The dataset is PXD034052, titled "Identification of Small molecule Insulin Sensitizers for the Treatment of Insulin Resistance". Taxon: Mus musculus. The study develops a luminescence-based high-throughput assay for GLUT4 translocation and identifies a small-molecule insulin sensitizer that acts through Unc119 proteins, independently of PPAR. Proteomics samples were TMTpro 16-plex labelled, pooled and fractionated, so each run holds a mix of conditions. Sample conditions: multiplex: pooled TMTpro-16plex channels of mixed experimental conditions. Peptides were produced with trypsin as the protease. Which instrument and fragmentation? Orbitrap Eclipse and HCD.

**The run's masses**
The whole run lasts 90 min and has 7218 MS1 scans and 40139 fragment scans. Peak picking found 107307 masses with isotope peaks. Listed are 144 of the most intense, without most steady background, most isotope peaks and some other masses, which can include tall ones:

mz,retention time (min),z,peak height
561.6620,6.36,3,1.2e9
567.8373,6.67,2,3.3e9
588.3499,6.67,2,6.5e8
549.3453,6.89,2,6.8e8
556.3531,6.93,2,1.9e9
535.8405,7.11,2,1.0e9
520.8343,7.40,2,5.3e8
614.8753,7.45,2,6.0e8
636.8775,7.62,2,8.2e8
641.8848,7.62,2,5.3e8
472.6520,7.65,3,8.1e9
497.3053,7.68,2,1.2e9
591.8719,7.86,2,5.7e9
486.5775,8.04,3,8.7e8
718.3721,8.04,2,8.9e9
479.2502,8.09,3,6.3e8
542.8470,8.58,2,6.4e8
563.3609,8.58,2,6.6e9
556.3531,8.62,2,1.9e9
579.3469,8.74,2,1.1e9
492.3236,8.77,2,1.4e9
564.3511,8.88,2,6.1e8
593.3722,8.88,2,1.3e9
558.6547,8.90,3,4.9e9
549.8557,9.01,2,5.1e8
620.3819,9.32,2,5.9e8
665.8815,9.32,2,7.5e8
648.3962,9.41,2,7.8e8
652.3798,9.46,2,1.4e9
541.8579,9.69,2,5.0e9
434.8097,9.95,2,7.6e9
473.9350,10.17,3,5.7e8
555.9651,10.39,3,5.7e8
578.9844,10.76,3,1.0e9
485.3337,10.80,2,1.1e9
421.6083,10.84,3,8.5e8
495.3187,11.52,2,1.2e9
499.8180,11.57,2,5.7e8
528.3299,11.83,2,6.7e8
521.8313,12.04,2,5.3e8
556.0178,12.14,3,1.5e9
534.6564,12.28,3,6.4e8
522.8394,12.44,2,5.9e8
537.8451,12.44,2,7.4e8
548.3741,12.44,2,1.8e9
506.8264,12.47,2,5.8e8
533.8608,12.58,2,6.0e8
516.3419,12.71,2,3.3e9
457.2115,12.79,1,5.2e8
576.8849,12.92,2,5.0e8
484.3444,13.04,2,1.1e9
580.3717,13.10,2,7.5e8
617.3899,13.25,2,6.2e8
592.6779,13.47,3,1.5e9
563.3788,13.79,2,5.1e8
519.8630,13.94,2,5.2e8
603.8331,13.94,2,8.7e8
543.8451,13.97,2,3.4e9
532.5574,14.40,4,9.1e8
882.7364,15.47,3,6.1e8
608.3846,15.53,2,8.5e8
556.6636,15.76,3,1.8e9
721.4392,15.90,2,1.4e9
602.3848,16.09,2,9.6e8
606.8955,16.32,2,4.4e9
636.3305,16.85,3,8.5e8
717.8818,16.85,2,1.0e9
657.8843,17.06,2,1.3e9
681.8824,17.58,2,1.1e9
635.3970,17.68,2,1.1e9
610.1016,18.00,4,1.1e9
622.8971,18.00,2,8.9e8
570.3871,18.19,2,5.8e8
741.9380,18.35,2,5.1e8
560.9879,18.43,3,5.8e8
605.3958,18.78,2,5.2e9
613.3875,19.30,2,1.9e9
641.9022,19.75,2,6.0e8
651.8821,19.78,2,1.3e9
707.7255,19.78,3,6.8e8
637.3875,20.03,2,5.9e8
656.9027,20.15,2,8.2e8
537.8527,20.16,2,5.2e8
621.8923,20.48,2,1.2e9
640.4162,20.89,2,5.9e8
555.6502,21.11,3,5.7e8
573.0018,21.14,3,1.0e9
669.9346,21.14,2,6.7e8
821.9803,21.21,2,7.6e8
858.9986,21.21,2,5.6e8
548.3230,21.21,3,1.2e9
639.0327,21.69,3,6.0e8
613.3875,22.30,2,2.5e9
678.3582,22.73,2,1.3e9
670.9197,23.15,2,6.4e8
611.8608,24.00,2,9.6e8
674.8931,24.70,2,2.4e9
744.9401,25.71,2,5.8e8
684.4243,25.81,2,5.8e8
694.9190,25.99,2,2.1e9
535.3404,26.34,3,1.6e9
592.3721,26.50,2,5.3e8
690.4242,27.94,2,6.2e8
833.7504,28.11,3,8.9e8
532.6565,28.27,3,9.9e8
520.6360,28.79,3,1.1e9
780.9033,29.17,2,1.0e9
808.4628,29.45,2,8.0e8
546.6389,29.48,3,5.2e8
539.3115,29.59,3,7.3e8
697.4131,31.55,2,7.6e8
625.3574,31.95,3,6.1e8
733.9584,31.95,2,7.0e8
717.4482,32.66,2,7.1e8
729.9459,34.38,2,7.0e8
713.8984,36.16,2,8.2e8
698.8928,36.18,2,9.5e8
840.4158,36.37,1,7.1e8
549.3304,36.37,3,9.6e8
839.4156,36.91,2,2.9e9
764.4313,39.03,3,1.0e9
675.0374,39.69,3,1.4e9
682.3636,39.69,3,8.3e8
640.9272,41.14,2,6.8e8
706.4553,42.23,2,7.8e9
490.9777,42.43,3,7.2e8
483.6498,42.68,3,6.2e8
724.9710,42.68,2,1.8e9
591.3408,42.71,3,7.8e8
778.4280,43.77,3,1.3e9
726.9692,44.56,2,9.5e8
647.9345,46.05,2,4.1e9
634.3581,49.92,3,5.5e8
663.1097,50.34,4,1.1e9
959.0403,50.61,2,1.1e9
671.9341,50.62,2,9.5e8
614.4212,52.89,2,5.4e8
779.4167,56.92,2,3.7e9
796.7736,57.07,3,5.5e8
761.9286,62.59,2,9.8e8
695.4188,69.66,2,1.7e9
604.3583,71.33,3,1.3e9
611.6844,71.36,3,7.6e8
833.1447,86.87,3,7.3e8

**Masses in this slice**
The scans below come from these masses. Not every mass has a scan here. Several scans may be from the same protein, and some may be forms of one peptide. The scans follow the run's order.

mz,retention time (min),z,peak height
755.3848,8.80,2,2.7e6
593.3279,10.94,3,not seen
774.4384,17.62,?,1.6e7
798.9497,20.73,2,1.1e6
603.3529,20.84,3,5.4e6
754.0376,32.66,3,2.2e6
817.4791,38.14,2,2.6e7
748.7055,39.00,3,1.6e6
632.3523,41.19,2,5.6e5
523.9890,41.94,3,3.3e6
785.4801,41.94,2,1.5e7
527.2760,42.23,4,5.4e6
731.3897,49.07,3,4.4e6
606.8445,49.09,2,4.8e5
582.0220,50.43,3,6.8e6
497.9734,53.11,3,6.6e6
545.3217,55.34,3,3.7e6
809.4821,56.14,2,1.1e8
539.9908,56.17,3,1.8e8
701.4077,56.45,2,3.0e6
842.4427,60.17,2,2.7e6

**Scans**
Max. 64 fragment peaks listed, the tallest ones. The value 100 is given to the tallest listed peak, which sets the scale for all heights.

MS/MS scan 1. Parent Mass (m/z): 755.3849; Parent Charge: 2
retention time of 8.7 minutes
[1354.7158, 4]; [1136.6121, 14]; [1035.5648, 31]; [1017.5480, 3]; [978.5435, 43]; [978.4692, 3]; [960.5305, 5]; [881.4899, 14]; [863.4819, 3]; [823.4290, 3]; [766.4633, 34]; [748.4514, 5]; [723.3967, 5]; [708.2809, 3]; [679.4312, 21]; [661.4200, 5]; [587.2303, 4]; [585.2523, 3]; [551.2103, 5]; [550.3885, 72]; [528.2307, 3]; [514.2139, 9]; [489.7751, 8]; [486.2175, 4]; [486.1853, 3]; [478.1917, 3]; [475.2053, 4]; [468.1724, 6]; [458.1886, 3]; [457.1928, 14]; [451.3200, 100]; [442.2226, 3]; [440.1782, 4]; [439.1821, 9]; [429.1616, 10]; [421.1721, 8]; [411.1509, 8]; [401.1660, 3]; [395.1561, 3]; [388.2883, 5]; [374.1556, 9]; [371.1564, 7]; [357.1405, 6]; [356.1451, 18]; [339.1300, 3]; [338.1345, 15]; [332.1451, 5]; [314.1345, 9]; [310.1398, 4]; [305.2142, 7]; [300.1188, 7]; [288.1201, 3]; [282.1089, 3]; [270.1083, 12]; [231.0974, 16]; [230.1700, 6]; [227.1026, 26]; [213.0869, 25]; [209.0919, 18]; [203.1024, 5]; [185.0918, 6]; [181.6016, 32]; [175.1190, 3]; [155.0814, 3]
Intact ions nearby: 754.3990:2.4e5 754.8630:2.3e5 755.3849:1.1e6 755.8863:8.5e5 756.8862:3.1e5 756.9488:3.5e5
Candidates:
* (ac)-TTETGPDSEVK(tmtpro) [very high]
Source protein: Band 4.1-like protein 1 (Epb41l1, Q9Z2H5)
Annotation:
155.0814: internal GP
185.0918: internal PD-28
203.1024: internal TE-28
213.0869: internal PD
227.1026: b2-18
231.0974: internal TE
270.1083: internal GPD
282.1089: internal PDS-18
288.1201: internal ETG
300.1188: internal PDS
305.2142: intact tag
314.1345: internal TET-18
332.1451: internal TET
356.1451: b3-18
357.1405: internal GPDS
371.1564: internal TGPD
374.1556: b3
429.1616: internal PDSE
451.3200: y1
457.1928: b4-18
475.2053: b4
489.7751: y6^2
514.2139: b5-18
528.2307: internal PDSEV
550.3885: y2
661.4200: y3-18
679.4312: y3
748.4514: y4-18
766.4633: y4
863.4819: y5-18
881.4899: y5
960.5305: y6-18
978.5435: y6
1017.5480: y7-18
1035.5648: y7
1136.6121: y8

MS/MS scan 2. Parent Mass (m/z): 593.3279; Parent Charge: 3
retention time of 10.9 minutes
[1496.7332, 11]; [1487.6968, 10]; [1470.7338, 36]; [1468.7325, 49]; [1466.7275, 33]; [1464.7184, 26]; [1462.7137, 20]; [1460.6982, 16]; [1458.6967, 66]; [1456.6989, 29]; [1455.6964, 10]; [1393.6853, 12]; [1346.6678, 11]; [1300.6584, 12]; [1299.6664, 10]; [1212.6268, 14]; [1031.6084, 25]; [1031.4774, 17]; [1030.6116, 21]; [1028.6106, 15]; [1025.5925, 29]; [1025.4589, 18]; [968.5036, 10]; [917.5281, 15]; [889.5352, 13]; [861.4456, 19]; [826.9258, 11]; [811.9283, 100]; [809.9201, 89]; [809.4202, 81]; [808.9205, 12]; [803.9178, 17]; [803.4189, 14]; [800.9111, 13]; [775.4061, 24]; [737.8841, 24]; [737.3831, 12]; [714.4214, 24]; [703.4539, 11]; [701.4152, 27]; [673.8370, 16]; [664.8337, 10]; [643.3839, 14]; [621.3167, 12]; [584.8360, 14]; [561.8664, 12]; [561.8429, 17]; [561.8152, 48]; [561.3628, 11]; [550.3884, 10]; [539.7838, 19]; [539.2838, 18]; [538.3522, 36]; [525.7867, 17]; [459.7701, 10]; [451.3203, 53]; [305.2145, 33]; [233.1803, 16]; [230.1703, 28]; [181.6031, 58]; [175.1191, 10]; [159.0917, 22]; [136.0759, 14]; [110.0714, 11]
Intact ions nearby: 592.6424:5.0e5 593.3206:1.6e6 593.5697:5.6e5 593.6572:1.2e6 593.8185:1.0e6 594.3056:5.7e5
Candidates:
* (tmtpro)-RAQAWC(cam)YSK(tmtpro) [very high]
Source protein: Ras-related protein Rab-7a (Rab7a, P51150)
Annotation:
136.0759: imm Y
159.0917: imm W
305.2145: intact tag
451.3203: y1
538.3522: y2
539.2838: b6^2
539.7838: b6^2+i
643.3839: b3-17
701.4152: y3
714.4214: b4-17
861.4456: y4
889.5352: a5
917.5281: b5

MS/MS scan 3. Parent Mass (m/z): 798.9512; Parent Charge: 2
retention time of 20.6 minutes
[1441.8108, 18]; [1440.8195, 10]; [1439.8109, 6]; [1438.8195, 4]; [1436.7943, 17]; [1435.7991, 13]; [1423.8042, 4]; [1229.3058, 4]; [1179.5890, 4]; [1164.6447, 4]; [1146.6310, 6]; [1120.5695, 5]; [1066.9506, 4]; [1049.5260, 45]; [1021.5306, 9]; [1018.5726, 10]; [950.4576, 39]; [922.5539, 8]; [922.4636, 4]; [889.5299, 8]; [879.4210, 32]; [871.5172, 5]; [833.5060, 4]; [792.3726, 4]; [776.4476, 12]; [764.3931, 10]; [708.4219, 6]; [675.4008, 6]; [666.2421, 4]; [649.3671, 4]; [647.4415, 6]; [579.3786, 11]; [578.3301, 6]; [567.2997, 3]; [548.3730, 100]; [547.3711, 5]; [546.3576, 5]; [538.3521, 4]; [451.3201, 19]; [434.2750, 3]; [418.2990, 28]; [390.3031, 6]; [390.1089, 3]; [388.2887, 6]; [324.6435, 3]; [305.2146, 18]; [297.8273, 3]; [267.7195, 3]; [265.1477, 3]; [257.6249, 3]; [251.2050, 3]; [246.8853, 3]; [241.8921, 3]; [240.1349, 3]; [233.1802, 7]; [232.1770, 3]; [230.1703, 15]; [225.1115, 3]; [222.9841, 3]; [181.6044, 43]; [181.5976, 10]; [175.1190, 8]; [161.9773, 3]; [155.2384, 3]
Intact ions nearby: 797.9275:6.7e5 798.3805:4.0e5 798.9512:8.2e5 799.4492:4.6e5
Candidates:
* (tmtpro)-LC(cam)ADDAVPK(tmtpro) [very high]
Source protein: Translation machinery-associated protein 16 (Tma16, Q9CR02)
Annotation:
305.2146: intact tag
390.3031: a1
418.2990: b1
451.3201: y1
548.3730: y2
578.3301: b2
647.4415: y3
649.3671: b3
764.3931: b4
833.5060: y5
879.4210: b5
922.4636: a6
950.4576: b6
1021.5306: a7
1049.5260: b7

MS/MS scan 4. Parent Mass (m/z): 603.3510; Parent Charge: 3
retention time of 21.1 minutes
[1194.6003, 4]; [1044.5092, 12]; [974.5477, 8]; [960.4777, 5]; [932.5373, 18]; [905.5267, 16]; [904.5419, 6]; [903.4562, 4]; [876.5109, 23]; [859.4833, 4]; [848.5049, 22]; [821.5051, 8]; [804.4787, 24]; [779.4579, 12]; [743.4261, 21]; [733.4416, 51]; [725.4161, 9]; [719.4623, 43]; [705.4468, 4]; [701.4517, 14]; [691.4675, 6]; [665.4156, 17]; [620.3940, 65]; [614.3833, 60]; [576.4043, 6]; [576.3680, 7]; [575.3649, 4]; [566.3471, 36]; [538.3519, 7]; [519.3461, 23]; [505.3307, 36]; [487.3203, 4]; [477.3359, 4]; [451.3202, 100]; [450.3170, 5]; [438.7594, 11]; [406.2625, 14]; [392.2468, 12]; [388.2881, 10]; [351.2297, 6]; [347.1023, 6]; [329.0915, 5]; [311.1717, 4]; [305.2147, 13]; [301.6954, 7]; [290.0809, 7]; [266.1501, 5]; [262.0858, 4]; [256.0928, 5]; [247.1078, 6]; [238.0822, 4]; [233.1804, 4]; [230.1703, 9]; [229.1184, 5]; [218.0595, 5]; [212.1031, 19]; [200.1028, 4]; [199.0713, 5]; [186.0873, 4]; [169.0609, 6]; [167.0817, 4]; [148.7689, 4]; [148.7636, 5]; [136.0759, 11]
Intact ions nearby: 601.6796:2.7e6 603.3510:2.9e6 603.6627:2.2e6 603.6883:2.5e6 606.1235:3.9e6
Candidates:
* (tmtpro)-SLVEAQPNVDK(tmtpro) [very high]
Source protein: 2-oxoglutarate dehydrogenase complex component E1 (Ogdh, Q60597)
Annotation:
200.1028: internal AQ
212.1031: internal PN
229.1184: internal VE
305.2147: intact tag
311.1717: internal PNV
392.2468: b1
438.7594: y5^2
451.3202: y1
477.3359: a2
487.3203: b2-18
505.3307: b2
566.3471: y2
576.4043: a3
665.4156: y3
705.4468: a4
733.4416: b4
779.4579: y4
804.4787: b5
859.4833: y5-17
876.5109: y5
904.5419: a6
932.5373: b6

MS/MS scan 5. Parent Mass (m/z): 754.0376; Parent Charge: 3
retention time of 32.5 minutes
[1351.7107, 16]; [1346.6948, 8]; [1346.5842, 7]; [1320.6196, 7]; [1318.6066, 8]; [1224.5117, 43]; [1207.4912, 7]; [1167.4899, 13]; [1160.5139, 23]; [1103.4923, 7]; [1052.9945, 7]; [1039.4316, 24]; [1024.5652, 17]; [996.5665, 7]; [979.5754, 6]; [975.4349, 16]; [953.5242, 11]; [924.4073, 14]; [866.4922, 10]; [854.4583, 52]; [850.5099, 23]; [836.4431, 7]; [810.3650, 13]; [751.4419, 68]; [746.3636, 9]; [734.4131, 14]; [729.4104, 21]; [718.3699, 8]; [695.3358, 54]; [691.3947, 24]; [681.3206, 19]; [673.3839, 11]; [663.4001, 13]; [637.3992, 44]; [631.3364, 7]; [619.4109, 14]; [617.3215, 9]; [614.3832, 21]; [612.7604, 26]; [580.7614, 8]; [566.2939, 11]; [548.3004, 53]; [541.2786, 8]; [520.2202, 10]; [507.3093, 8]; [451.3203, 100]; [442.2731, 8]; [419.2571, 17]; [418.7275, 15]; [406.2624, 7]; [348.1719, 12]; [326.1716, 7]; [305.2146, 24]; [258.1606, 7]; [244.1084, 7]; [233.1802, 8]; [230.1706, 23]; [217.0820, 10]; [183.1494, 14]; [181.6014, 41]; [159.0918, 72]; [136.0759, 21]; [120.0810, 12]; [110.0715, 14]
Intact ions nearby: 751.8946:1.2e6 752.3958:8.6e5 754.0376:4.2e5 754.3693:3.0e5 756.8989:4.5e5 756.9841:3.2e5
Candidates:
* (tmtpro)-NM(ox)DENDQGWVNWK(tmtpro) [very high]
Source protein: tRNA methyltransferase 10 homolog A (Trmt10a, Q8C1Z8)
Annotation:
159.0918: imm W
305.2146: intact tag
419.2571: b1
451.3203: y1
566.2939: b2
617.3215: b3-64
637.3992: y2
681.3206: b3
734.4131: y3-17
746.3636: b4-64
751.4419: y3
810.3650: b4
850.5099: y4
924.4073: b5
975.4349: b6-64
1039.4316: b6
1103.4923: b7-64
1160.5139: b8-64
1167.4899: b7
1207.4912: b8-17
1224.5117: b8
1346.5842: b9-64

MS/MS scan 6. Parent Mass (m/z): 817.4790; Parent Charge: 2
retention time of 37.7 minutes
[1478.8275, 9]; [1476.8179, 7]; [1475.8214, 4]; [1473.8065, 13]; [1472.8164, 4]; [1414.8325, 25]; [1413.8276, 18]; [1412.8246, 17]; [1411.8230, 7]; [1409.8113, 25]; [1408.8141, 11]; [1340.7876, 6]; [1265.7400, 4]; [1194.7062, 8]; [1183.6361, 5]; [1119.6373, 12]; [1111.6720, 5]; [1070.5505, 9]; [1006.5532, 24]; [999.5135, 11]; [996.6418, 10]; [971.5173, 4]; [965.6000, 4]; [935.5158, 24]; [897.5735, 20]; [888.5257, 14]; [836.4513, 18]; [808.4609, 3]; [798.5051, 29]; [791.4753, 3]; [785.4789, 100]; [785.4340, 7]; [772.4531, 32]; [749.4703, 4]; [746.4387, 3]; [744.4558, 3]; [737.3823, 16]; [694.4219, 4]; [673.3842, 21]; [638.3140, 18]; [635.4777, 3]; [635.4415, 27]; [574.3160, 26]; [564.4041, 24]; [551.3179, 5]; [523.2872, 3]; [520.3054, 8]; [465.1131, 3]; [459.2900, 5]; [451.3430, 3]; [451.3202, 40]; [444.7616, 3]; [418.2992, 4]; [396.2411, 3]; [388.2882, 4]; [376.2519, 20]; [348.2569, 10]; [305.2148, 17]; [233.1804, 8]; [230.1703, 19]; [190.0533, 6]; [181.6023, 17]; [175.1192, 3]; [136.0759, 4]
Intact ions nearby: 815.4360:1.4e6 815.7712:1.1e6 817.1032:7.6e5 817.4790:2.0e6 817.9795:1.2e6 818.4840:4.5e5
Candidates:
* (tmtpro)-AM(ox)DVVYALK(tmtpro) [very high]
Source protein: Histone H4 (H4c1, P62806)
Annotation:
136.0759: imm Y
305.2148: intact tag
348.2569: a1
376.2519: b1
451.3202: y1
459.2900: b2-64
523.2872: b2
564.4041: y2
574.3160: b3-64
635.4415: y3
638.3140: b3
673.3842: b4-64
737.3823: b4
772.4531: b5-64
785.4789: prec-64^2
798.5051: y4
808.4609: a5
836.4513: b5
897.5735: y5
935.5158: b6-64
971.5173: a6
996.6418: y6
999.5135: b6
1006.5532: b7-64
1070.5505: b7
1111.6720: y7
1119.6373: b8-64
1183.6361: b8
1194.7062: y8-64

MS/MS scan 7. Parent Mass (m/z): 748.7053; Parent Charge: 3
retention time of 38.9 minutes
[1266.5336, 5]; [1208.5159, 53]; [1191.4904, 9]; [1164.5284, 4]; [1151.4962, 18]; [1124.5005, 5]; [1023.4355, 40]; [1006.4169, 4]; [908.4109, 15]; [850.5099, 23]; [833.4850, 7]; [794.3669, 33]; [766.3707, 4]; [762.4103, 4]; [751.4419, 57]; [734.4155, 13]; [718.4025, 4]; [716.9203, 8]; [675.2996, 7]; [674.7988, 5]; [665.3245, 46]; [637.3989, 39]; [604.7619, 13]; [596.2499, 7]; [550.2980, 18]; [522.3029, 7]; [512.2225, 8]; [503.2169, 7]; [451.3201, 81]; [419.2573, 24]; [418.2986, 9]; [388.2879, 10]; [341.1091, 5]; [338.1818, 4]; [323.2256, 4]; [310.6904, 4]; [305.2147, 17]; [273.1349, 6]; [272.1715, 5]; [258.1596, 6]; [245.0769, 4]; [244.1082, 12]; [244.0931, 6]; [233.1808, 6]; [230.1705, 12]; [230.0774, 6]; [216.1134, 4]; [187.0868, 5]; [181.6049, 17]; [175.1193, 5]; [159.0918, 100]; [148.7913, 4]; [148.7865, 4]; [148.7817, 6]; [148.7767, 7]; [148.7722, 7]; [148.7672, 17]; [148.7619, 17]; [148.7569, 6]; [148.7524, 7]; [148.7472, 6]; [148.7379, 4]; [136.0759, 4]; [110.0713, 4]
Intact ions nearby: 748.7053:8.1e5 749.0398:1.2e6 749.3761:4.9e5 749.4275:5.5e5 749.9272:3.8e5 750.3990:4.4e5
Against scan 5, the neutral mass is about 16.00 Da lighter. The peaks in common include scan 5's b1, y1, y2, y3 and y4. Moved by the same mass: that scan's b2 to 550.2980, b3 to 665.3245, b4 to 794.3669, b5 to 908.4109, b6 to 1023.4355.
Candidates:
* (tmtpro)-NMDENDQGWVNWK(tmtpro) [very high]
Source protein: tRNA methyltransferase 10 homolog A (Trmt10a, Q8C1Z8)
Annotation:
159.0918: imm W
216.1134: internal GW-28
230.0774: internal ND
244.0931: internal EN
244.1082: internal GW
245.0769: internal DE
305.2147: intact tag
310.6904: y2-17^2
419.2573: b1
451.3201: y1
522.3029: a2
550.2980: b2
637.3989: y2
665.3245: b3
734.4155: y3-17
751.4419: y3
766.3707: a4
794.3669: b4
833.4850: y4-17
850.5099: y4
908.4109: b5
1006.4169: b6-17
1023.4355: b6
1151.4962: b7
1191.4904: b8-17
1208.5159: b8

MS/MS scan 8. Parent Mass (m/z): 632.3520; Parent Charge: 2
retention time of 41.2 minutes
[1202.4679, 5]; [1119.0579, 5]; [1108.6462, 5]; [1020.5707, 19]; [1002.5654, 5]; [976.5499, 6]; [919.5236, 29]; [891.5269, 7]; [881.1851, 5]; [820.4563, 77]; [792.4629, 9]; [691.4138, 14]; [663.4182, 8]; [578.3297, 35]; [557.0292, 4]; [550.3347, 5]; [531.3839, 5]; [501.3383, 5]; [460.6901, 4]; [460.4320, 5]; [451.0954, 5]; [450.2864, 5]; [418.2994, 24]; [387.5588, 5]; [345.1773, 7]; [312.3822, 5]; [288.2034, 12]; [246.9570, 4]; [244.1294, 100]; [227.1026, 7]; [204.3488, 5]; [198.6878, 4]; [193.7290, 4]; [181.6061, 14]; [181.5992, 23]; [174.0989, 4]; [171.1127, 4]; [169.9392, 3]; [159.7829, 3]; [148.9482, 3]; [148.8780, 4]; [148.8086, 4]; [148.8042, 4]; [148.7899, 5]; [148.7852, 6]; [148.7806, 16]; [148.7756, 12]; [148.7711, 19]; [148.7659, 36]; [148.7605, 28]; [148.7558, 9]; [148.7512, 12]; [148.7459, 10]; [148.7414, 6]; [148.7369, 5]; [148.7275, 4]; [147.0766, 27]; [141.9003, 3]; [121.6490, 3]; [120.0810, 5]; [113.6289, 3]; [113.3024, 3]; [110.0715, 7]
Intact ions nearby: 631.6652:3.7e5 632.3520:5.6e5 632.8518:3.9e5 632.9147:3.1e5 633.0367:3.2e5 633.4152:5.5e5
Candidates:
* (tmtpro)-LC(cam)IEVTPQ [very high]
Source protein: ATP-binding cassette sub-family E member 1 (Abce1, P61222)
Annotation:
147.0766: y1
227.1026: y2-17
244.1294: y2
345.1773: y3
418.2994: b1
550.3347: a2
578.3297: b2
663.4182: a3
691.4138: b3
792.4629: a4
820.4563: b4
891.5269: a5
919.5236: b5
1002.5654: b6-18
1020.5707: b6

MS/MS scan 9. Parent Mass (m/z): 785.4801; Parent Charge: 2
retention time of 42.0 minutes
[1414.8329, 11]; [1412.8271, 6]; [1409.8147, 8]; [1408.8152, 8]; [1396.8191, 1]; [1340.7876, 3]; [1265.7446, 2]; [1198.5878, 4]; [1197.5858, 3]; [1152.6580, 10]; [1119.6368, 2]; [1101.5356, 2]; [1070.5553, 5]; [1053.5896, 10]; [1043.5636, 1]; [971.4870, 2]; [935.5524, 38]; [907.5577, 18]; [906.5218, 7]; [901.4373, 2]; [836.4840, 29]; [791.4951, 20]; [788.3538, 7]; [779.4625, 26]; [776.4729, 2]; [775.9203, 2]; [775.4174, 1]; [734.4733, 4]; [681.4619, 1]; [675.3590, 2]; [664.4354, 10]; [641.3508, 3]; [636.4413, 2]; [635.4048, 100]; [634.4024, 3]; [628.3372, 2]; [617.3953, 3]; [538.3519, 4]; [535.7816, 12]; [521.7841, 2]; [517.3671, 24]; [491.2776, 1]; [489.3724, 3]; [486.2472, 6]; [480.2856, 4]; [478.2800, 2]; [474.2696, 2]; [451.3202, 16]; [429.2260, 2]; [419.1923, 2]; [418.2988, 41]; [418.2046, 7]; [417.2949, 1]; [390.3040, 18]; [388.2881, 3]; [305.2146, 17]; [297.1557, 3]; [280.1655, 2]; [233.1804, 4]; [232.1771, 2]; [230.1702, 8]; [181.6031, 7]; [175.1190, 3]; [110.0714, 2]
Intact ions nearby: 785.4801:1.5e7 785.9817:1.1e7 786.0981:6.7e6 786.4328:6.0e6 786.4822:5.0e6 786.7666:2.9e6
Candidates:
* (tmtpro)-IVFDGVPSK(tmtpro) [very high]
Source protein: ATP-binding cassette sub-family E member 1 (Abce1, P61222)
Annotation:
305.2146: intact tag
390.3040: a1
418.2988: b1
419.1923: internal VFDG
451.3202: y1
489.3724: a2
517.3671: b2
538.3519: y2
617.3953: y3-18
635.4048: y3
636.4413: a3
664.4354: b3
734.4733: y4
776.4729: prec-18^2
779.4625: b4
791.4951: y5
836.4840: b5
906.5218: y6
907.5577: a6
935.5524: b6
1053.5896: y7
1119.6368: b8
1152.6580: y8

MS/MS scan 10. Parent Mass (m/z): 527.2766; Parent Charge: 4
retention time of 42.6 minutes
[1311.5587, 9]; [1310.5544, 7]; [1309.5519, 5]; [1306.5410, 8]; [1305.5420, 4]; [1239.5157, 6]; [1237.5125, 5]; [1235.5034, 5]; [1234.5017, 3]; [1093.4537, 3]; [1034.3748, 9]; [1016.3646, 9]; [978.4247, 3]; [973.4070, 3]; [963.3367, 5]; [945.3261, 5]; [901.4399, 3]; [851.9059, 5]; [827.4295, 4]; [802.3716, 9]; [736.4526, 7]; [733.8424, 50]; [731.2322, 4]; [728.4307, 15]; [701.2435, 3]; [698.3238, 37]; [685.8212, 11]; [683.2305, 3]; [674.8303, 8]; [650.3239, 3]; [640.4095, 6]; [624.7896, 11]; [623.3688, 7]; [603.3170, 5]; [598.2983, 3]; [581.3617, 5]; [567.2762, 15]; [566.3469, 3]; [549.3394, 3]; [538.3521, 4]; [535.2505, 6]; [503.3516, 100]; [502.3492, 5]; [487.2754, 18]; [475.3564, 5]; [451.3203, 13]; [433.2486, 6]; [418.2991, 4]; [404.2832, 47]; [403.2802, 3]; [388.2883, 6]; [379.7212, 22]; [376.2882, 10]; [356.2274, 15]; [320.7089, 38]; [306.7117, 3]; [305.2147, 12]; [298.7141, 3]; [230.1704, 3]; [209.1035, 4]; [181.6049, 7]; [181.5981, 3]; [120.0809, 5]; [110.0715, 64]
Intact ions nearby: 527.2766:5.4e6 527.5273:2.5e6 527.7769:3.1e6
Candidates:
* (tmtpro)-VVHAFDMEDLGDK(tmtpro) + a sodium ion in place of a proton (+21.982 Da) (site open) [high]
Source protein: CDGSH iron-sulfur domain-containing protein 1 (Cisd1, Q91WS0)
Annotation:
110.0715: imm H
120.0809: imm F
209.1035: internal HA
305.2147: intact tag
320.7089: b3^2
356.2274: b4^2
376.2882: a1
404.2832: b1
451.3203: y1
475.3564: a2
487.2754: b6^2
503.3516: b2
535.2505: y11^3
566.3469: y2
567.2762: y7^2
623.3688: y3
624.7896: y8^2
640.4095: b3
685.8212: b9^2
698.3238: y9^2
733.8424: y10^2
736.4526: y4
802.3716: y11^2
851.9059: y12^2

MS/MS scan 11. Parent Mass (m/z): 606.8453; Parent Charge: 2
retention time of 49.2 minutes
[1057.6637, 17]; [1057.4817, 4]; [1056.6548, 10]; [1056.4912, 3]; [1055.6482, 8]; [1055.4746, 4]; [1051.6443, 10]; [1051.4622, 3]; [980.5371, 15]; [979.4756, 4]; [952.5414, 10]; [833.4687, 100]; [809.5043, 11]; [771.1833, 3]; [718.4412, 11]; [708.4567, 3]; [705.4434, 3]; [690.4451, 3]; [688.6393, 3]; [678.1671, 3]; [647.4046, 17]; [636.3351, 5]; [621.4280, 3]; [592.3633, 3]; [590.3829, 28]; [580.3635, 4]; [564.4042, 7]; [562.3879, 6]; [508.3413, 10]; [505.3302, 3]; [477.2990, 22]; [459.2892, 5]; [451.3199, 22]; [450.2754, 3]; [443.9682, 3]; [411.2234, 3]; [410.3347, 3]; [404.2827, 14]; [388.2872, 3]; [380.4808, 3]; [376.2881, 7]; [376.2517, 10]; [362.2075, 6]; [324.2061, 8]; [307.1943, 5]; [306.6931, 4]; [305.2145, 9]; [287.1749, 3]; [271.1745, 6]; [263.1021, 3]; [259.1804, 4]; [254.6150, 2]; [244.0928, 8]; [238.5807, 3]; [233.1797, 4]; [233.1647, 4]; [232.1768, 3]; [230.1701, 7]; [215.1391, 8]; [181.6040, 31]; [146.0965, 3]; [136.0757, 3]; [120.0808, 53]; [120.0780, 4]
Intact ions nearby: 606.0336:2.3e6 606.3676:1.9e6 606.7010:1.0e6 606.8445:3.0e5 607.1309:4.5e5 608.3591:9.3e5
Candidates:
* (tmtpro)-ATIGADFLT [very high]
Source protein: Ras-related protein Rab-7a (Rab7a, P51150)
Annotation:
120.0808: imm F
215.1391: y2-18
244.0928: internal GAD
263.1021: internal DF
305.2145: intact tag
362.2075: y3-18
376.2517: b1
459.2892: b2-18
477.2990: b2
562.3879: a3
590.3829: b3
647.4046: b4
690.4451: a5
718.4412: b5
833.4687: b6
952.5414: a7
980.5371: b7

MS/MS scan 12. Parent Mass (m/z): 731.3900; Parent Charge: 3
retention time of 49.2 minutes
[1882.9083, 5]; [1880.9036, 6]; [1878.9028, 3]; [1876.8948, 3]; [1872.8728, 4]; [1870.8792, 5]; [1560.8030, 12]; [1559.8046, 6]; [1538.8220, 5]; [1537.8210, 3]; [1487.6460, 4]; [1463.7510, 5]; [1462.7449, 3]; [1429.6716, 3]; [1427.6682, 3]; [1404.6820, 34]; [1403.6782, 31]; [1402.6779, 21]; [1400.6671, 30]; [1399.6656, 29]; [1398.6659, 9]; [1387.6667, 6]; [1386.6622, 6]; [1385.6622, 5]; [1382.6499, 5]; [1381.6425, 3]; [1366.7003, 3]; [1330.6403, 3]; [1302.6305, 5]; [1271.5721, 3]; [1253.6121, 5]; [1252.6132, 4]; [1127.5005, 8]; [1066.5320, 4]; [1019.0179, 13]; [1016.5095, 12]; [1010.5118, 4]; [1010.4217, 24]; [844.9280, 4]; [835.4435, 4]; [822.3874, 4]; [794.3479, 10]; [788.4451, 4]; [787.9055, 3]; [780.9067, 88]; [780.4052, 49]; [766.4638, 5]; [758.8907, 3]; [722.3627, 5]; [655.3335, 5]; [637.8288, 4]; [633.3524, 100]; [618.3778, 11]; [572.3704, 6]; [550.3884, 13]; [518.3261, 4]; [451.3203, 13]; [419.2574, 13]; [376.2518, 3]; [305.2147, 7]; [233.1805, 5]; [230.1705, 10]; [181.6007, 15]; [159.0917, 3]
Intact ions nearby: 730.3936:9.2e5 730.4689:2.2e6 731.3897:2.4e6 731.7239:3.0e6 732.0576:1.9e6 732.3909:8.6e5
Candidates:
* (tmtpro)-NVDPPIWYDTDVK(tmtpro) plus a sodium ion in place of a proton (+21.982 Da), site not determined [high]
Source protein: Protein HID1 (Hid1, Q8R1F6)
Annotation:
159.0917: imm W
305.2147: intact tag
419.2574: b1
451.3203: y1
518.3261: b2
550.3884: y2
633.3524: b3
766.4638: y4
780.4052: y10^2
780.9067: y10^2+i
794.3479: internal PPIWYD(na)
1066.5320: y6
1252.6132: y7
1253.6121: y7+i
1462.7449: y9
1463.7510: y9+i
1559.8046: y10

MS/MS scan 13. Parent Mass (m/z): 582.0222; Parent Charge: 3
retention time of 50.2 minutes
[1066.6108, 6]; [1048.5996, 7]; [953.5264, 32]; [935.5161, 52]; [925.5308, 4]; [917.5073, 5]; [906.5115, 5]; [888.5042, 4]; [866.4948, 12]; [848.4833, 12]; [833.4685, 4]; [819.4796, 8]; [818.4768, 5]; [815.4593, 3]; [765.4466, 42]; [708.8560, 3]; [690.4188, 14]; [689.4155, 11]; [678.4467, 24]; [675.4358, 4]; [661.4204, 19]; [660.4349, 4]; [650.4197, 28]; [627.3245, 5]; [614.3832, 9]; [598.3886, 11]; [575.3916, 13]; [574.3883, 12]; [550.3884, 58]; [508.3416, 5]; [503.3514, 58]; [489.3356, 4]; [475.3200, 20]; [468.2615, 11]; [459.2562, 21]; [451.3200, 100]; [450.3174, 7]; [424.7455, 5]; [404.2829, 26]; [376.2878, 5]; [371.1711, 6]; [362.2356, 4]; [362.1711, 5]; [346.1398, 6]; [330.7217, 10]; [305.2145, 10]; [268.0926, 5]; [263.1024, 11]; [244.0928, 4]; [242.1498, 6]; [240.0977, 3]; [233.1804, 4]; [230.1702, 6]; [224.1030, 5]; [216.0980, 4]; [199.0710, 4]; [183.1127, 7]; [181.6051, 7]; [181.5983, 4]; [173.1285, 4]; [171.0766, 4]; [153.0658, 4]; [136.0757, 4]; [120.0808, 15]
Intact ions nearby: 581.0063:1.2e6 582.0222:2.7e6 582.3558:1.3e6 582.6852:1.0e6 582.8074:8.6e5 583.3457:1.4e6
Candidates:
* (tmtpro)-VVFDTSLQVK(tmtpro) [very high]
Source protein: 5'-AMP-activated protein kinase subunit gamma-1 (Prkag1, O54950)
Annotation:
120.0808: imm F
242.1498: internal LQ
263.1024: internal FD
305.2145: intact tag
362.1711: internal VFD
376.2878: a1
404.2829: b1
451.3200: y1
503.3514: b2
550.3884: y2
650.4197: b3
660.4349: y3-18
661.4204: y3-17
678.4467: y3
765.4466: b4
848.4833: b5-18
866.4948: b5
925.5308: a6
935.5161: b6-18
953.5264: b6
1048.5996: b7-18
1066.6108: b7

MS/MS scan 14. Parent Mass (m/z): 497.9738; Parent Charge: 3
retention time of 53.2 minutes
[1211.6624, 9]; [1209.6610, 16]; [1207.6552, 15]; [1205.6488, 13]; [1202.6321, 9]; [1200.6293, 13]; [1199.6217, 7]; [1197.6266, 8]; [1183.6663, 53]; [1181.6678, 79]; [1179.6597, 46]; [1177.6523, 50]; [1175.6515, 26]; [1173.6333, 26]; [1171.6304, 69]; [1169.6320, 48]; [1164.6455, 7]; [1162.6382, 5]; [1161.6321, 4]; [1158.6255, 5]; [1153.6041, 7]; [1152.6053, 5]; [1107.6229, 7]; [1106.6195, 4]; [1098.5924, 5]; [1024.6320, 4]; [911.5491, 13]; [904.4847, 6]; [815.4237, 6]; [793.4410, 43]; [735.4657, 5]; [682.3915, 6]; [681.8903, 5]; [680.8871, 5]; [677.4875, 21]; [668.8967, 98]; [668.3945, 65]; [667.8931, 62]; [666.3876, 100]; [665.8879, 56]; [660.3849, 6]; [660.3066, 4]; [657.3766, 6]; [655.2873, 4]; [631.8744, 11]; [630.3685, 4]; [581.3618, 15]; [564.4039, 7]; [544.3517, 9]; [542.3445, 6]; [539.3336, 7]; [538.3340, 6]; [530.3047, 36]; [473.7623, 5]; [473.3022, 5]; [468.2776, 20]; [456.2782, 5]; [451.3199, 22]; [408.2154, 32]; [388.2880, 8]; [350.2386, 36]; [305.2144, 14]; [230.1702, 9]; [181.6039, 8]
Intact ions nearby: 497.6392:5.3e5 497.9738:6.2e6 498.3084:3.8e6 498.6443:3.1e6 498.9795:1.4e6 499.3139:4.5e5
Candidates:
* (tmtpro)-YLPDIIK(tmtpro) and a sodium ion in place of a proton (+21.982 Da), position not fixed by the fragments [low]
Source protein: Protein phosphatase 1G (Ppm1g, Q61074), if the peptide is right
Annotation:
305.2144: intact tag
451.3199: y1
456.2782: y5^2
468.2776: b1
564.4039: y2
581.3618: b2
677.4875: y3
815.4237: b4
911.5491: y5
1024.6320: y6

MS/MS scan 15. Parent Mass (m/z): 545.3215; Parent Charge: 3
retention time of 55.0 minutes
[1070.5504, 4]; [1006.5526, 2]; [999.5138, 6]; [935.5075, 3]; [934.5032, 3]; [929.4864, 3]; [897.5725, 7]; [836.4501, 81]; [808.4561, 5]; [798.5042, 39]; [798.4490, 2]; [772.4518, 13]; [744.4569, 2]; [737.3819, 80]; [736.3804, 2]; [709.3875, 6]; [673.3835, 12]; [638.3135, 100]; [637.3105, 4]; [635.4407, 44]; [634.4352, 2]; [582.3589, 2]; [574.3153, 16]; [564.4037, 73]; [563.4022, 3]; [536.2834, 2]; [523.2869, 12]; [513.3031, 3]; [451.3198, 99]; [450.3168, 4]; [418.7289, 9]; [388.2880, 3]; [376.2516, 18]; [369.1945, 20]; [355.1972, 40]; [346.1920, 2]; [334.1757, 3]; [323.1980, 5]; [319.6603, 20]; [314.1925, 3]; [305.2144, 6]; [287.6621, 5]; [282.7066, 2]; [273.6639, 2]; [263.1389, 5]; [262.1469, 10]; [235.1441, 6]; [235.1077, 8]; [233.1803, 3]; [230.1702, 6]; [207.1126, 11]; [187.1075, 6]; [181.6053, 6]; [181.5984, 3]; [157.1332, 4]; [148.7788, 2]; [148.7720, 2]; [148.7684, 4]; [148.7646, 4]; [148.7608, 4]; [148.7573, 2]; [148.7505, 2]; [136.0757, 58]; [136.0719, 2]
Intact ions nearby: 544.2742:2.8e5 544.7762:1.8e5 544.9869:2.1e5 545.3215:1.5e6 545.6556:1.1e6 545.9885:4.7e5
The same neutral mass as scan 6, at another charge, but 17 min later. The peaks in common include that scan's b5, b6, b7, y1, y2, y3, y4 and y5.
Candidates:
* (tmtpro)-AM(ox)DVVYALK(tmtpro) [very high]
Source protein: Histone H4 (H4c1, P62806)
Annotation:
136.0757: imm Y
207.1126: internal YA-28
235.1077: internal YA
235.1441: internal VY-28
263.1389: internal VY
282.7066: y2^2
305.2144: intact tag
334.1757: internal VYA
376.2516: b1
451.3198: y1
523.2869: b2
564.4037: y2
574.3153: b3-64
635.4407: y3
638.3135: b3
673.3835: b4-64
709.3875: a4
737.3819: b4
772.4518: b5-64
798.5042: y4
808.4561: a5
836.4501: b5
897.5725: y5
999.5138: b6
1006.5526: b7-64
1070.5504: b7

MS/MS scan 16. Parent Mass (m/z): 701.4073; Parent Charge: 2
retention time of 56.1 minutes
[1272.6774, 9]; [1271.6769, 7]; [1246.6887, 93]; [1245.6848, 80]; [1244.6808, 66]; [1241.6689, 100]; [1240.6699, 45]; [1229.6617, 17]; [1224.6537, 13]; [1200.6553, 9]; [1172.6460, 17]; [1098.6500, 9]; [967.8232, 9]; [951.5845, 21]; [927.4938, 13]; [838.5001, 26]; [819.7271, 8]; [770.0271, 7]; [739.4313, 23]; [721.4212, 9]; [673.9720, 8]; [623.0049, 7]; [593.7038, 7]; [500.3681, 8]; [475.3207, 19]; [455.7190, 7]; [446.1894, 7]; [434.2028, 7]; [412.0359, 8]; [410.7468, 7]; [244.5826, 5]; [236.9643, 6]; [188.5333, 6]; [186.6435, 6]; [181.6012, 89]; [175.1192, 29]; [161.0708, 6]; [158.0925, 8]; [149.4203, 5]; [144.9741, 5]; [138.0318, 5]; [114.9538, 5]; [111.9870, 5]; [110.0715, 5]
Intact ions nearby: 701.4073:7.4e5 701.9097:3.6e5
Candidates:
* (tmtpro)-GIYTVLFER [very high]
Source protein: Mitochondrial 2-oxoglutarate/malate carrier protein (Slc25a11, Q9CR62)
Annotation:
158.0925: y1-17
175.1192: y1
434.2028: y3-17
475.3207: b2
721.4212: b4-18
739.4313: b4
838.5001: b5
927.4938: y7
951.5845: b6
1098.6500: b7

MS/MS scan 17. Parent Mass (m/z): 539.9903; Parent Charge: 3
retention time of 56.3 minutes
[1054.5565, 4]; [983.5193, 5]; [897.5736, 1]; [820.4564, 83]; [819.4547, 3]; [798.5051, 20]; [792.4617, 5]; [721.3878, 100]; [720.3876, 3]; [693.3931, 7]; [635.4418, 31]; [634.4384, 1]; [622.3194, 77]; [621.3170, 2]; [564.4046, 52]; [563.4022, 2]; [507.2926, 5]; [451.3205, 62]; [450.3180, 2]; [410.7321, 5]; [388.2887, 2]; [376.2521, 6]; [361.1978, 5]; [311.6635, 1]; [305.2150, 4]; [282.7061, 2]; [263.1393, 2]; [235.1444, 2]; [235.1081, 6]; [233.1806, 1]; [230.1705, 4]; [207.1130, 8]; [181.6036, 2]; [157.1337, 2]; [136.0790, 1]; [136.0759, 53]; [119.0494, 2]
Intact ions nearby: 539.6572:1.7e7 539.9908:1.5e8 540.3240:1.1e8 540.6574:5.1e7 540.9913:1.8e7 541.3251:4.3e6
Against scan 15, this peptide measures about 15.99 Da lighter. The peaks in common include scan 15's b1, y1, y2, y2^2, y3, y4 and y5. Moved by the same mass: that scan's b2 to 507.2926, b3 to 622.3194, b4 to 721.3878, b5 to 820.4564, b6 to 983.5193.
Candidates:
* (tmtpro)-AMDVVYALK(tmtpro) [very high]
Source protein: Histone H4 (H4c1, P62806)
Annotation:
136.0759: imm Y
207.1130: internal YA-28
235.1081: internal YA
235.1444: internal VY-28
263.1393: internal VY
282.7061: y2^2
305.2150: intact tag
376.2521: b1
451.3205: y1
507.2926: b2
564.4046: y2
622.3194: b3
635.4418: y3
693.3931: a4
721.3878: b4
792.4617: a5
798.5051: y4
820.4564: b5
897.5736: y5
983.5193: b6
1054.5565: b7

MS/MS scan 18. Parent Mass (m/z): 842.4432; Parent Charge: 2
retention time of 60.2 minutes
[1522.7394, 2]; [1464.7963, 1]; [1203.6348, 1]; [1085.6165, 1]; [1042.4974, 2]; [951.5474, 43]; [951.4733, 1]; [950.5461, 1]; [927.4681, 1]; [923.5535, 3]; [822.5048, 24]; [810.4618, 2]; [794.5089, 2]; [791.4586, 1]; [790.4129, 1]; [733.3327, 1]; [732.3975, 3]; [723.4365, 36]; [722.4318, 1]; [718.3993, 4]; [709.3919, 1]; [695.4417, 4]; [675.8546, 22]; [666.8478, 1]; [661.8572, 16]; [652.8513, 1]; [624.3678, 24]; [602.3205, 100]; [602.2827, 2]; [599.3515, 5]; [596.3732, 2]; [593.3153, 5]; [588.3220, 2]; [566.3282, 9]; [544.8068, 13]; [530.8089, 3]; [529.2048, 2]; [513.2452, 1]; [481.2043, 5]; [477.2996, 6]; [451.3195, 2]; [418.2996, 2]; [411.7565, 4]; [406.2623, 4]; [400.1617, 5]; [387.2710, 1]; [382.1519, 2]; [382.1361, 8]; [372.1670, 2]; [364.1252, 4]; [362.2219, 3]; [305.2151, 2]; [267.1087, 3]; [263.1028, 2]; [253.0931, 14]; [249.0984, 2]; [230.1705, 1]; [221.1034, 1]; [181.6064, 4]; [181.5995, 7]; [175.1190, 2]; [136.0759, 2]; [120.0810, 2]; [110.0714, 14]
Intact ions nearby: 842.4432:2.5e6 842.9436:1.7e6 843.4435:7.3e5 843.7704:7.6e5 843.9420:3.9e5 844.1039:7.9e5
Candidates:
* (tmtpro)-TAFVVEHDFIMA [very high]
Source protein: ATP-binding cassette sub-family E member 1 (Abce1, P61222)
Annotation:
110.0714: imm H
120.0810: imm F
249.0984: internal EH-18
253.0931: internal HD
263.1028: internal DF
267.1087: internal EH
305.2151: intact tag
364.1252: internal EHD-18
382.1361: internal EHD
400.1617: internal HDF
406.2623: b1
477.2996: b2
481.2043: internal VEHD
513.2452: internal HDFI
529.2048: internal EHDF
544.8068: b7^2
593.3153: b8-18^2
596.3732: a3
602.3205: b8^2
624.3678: b3
666.8478: b9-18^2
675.8546: b9^2
695.4417: a4
723.4365: b4
732.3975: b10^2
733.3327: y6
794.5089: a5
822.5048: b5
923.5535: a6
951.5474: b6
1042.4974: y9-18
1203.6348: b8

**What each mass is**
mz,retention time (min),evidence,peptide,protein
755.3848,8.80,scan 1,(ac)-TTETGPDSEVK(tmtpro),Epb41l1
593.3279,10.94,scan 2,(tmtpro)-RAQAWC(cam)YSK(tmtpro),Rab7a
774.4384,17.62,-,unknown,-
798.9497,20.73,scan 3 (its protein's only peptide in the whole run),(tmtpro)-LC(cam)ADDAVPK(tmtpro),Tma16 (rests on one peptide)
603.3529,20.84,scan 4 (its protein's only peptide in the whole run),(tmtpro)-SLVEAQPNVDK(tmtpro),Ogdh (rests on one peptide)
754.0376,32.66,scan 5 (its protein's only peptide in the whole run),(tmtpro)-NM(ox)DENDQGWVNWK(tmtpro),Trmt10a (rests on one peptide)
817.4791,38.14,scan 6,(tmtpro)-AM(ox)DVVYALK(tmtpro),H4c1
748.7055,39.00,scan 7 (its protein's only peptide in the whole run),(tmtpro)-NMDENDQGWVNWK(tmtpro),Trmt10a (rests on one peptide)
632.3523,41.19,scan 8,(tmtpro)-LC(cam)IEVTPQ,Abce1
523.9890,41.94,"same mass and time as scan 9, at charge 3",(tmtpro)-IVFDGVPSK(tmtpro),Abce1
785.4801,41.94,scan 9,(tmtpro)-IVFDGVPSK(tmtpro),Abce1
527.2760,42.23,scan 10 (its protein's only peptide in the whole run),"(tmtpro)-VVHAFDMEDLGDK(tmtpro) plus a sodium ion in place of a proton (+21.982 Da), site not determined",Cisd1 (rests on one peptide)
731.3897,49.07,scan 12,"(tmtpro)-NVDPPIWYDTDVK(tmtpro) and a sodium ion in place of a proton (+21.982 Da), position not fixed by the fragments",Hid1
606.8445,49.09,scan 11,(tmtpro)-ATIGADFLT,Rab7a
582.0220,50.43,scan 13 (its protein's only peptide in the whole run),(tmtpro)-VVFDTSLQVK(tmtpro),Prkag1 (rests on one peptide)
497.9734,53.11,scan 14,"(tmtpro)-YLPDIIK(tmtpro) plus a sodium ion in place of a proton (+21.982 Da), site not determined (only a guess)","Ppm1g, if the peptide is right"
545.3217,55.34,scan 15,(tmtpro)-AM(ox)DVVYALK(tmtpro),H4c1
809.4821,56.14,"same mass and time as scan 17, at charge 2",(tmtpro)-AMDVVYALK(tmtpro),H4c1
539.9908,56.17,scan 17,(tmtpro)-AMDVVYALK(tmtpro),H4c1
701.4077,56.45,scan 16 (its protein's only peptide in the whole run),(tmtpro)-GIYTVLFER,Slc25a11 (rests on one peptide)
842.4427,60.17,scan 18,(tmtpro)-TAFVVEHDFIMA,Abce1

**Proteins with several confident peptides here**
- Scans 2 and 11: 2 peptides of Ras-related protein Rab-7a (Rab7a, P51150). These scans cover residues 39-47 and 138-146 of its 207 residues.
- Scans 8, 9 and 18: 3 peptides of ATP-binding cassette sub-family E member 1 (Abce1, P61222). These scans cover residues 37-44, 514-525 and 533-541 of its 599 residues.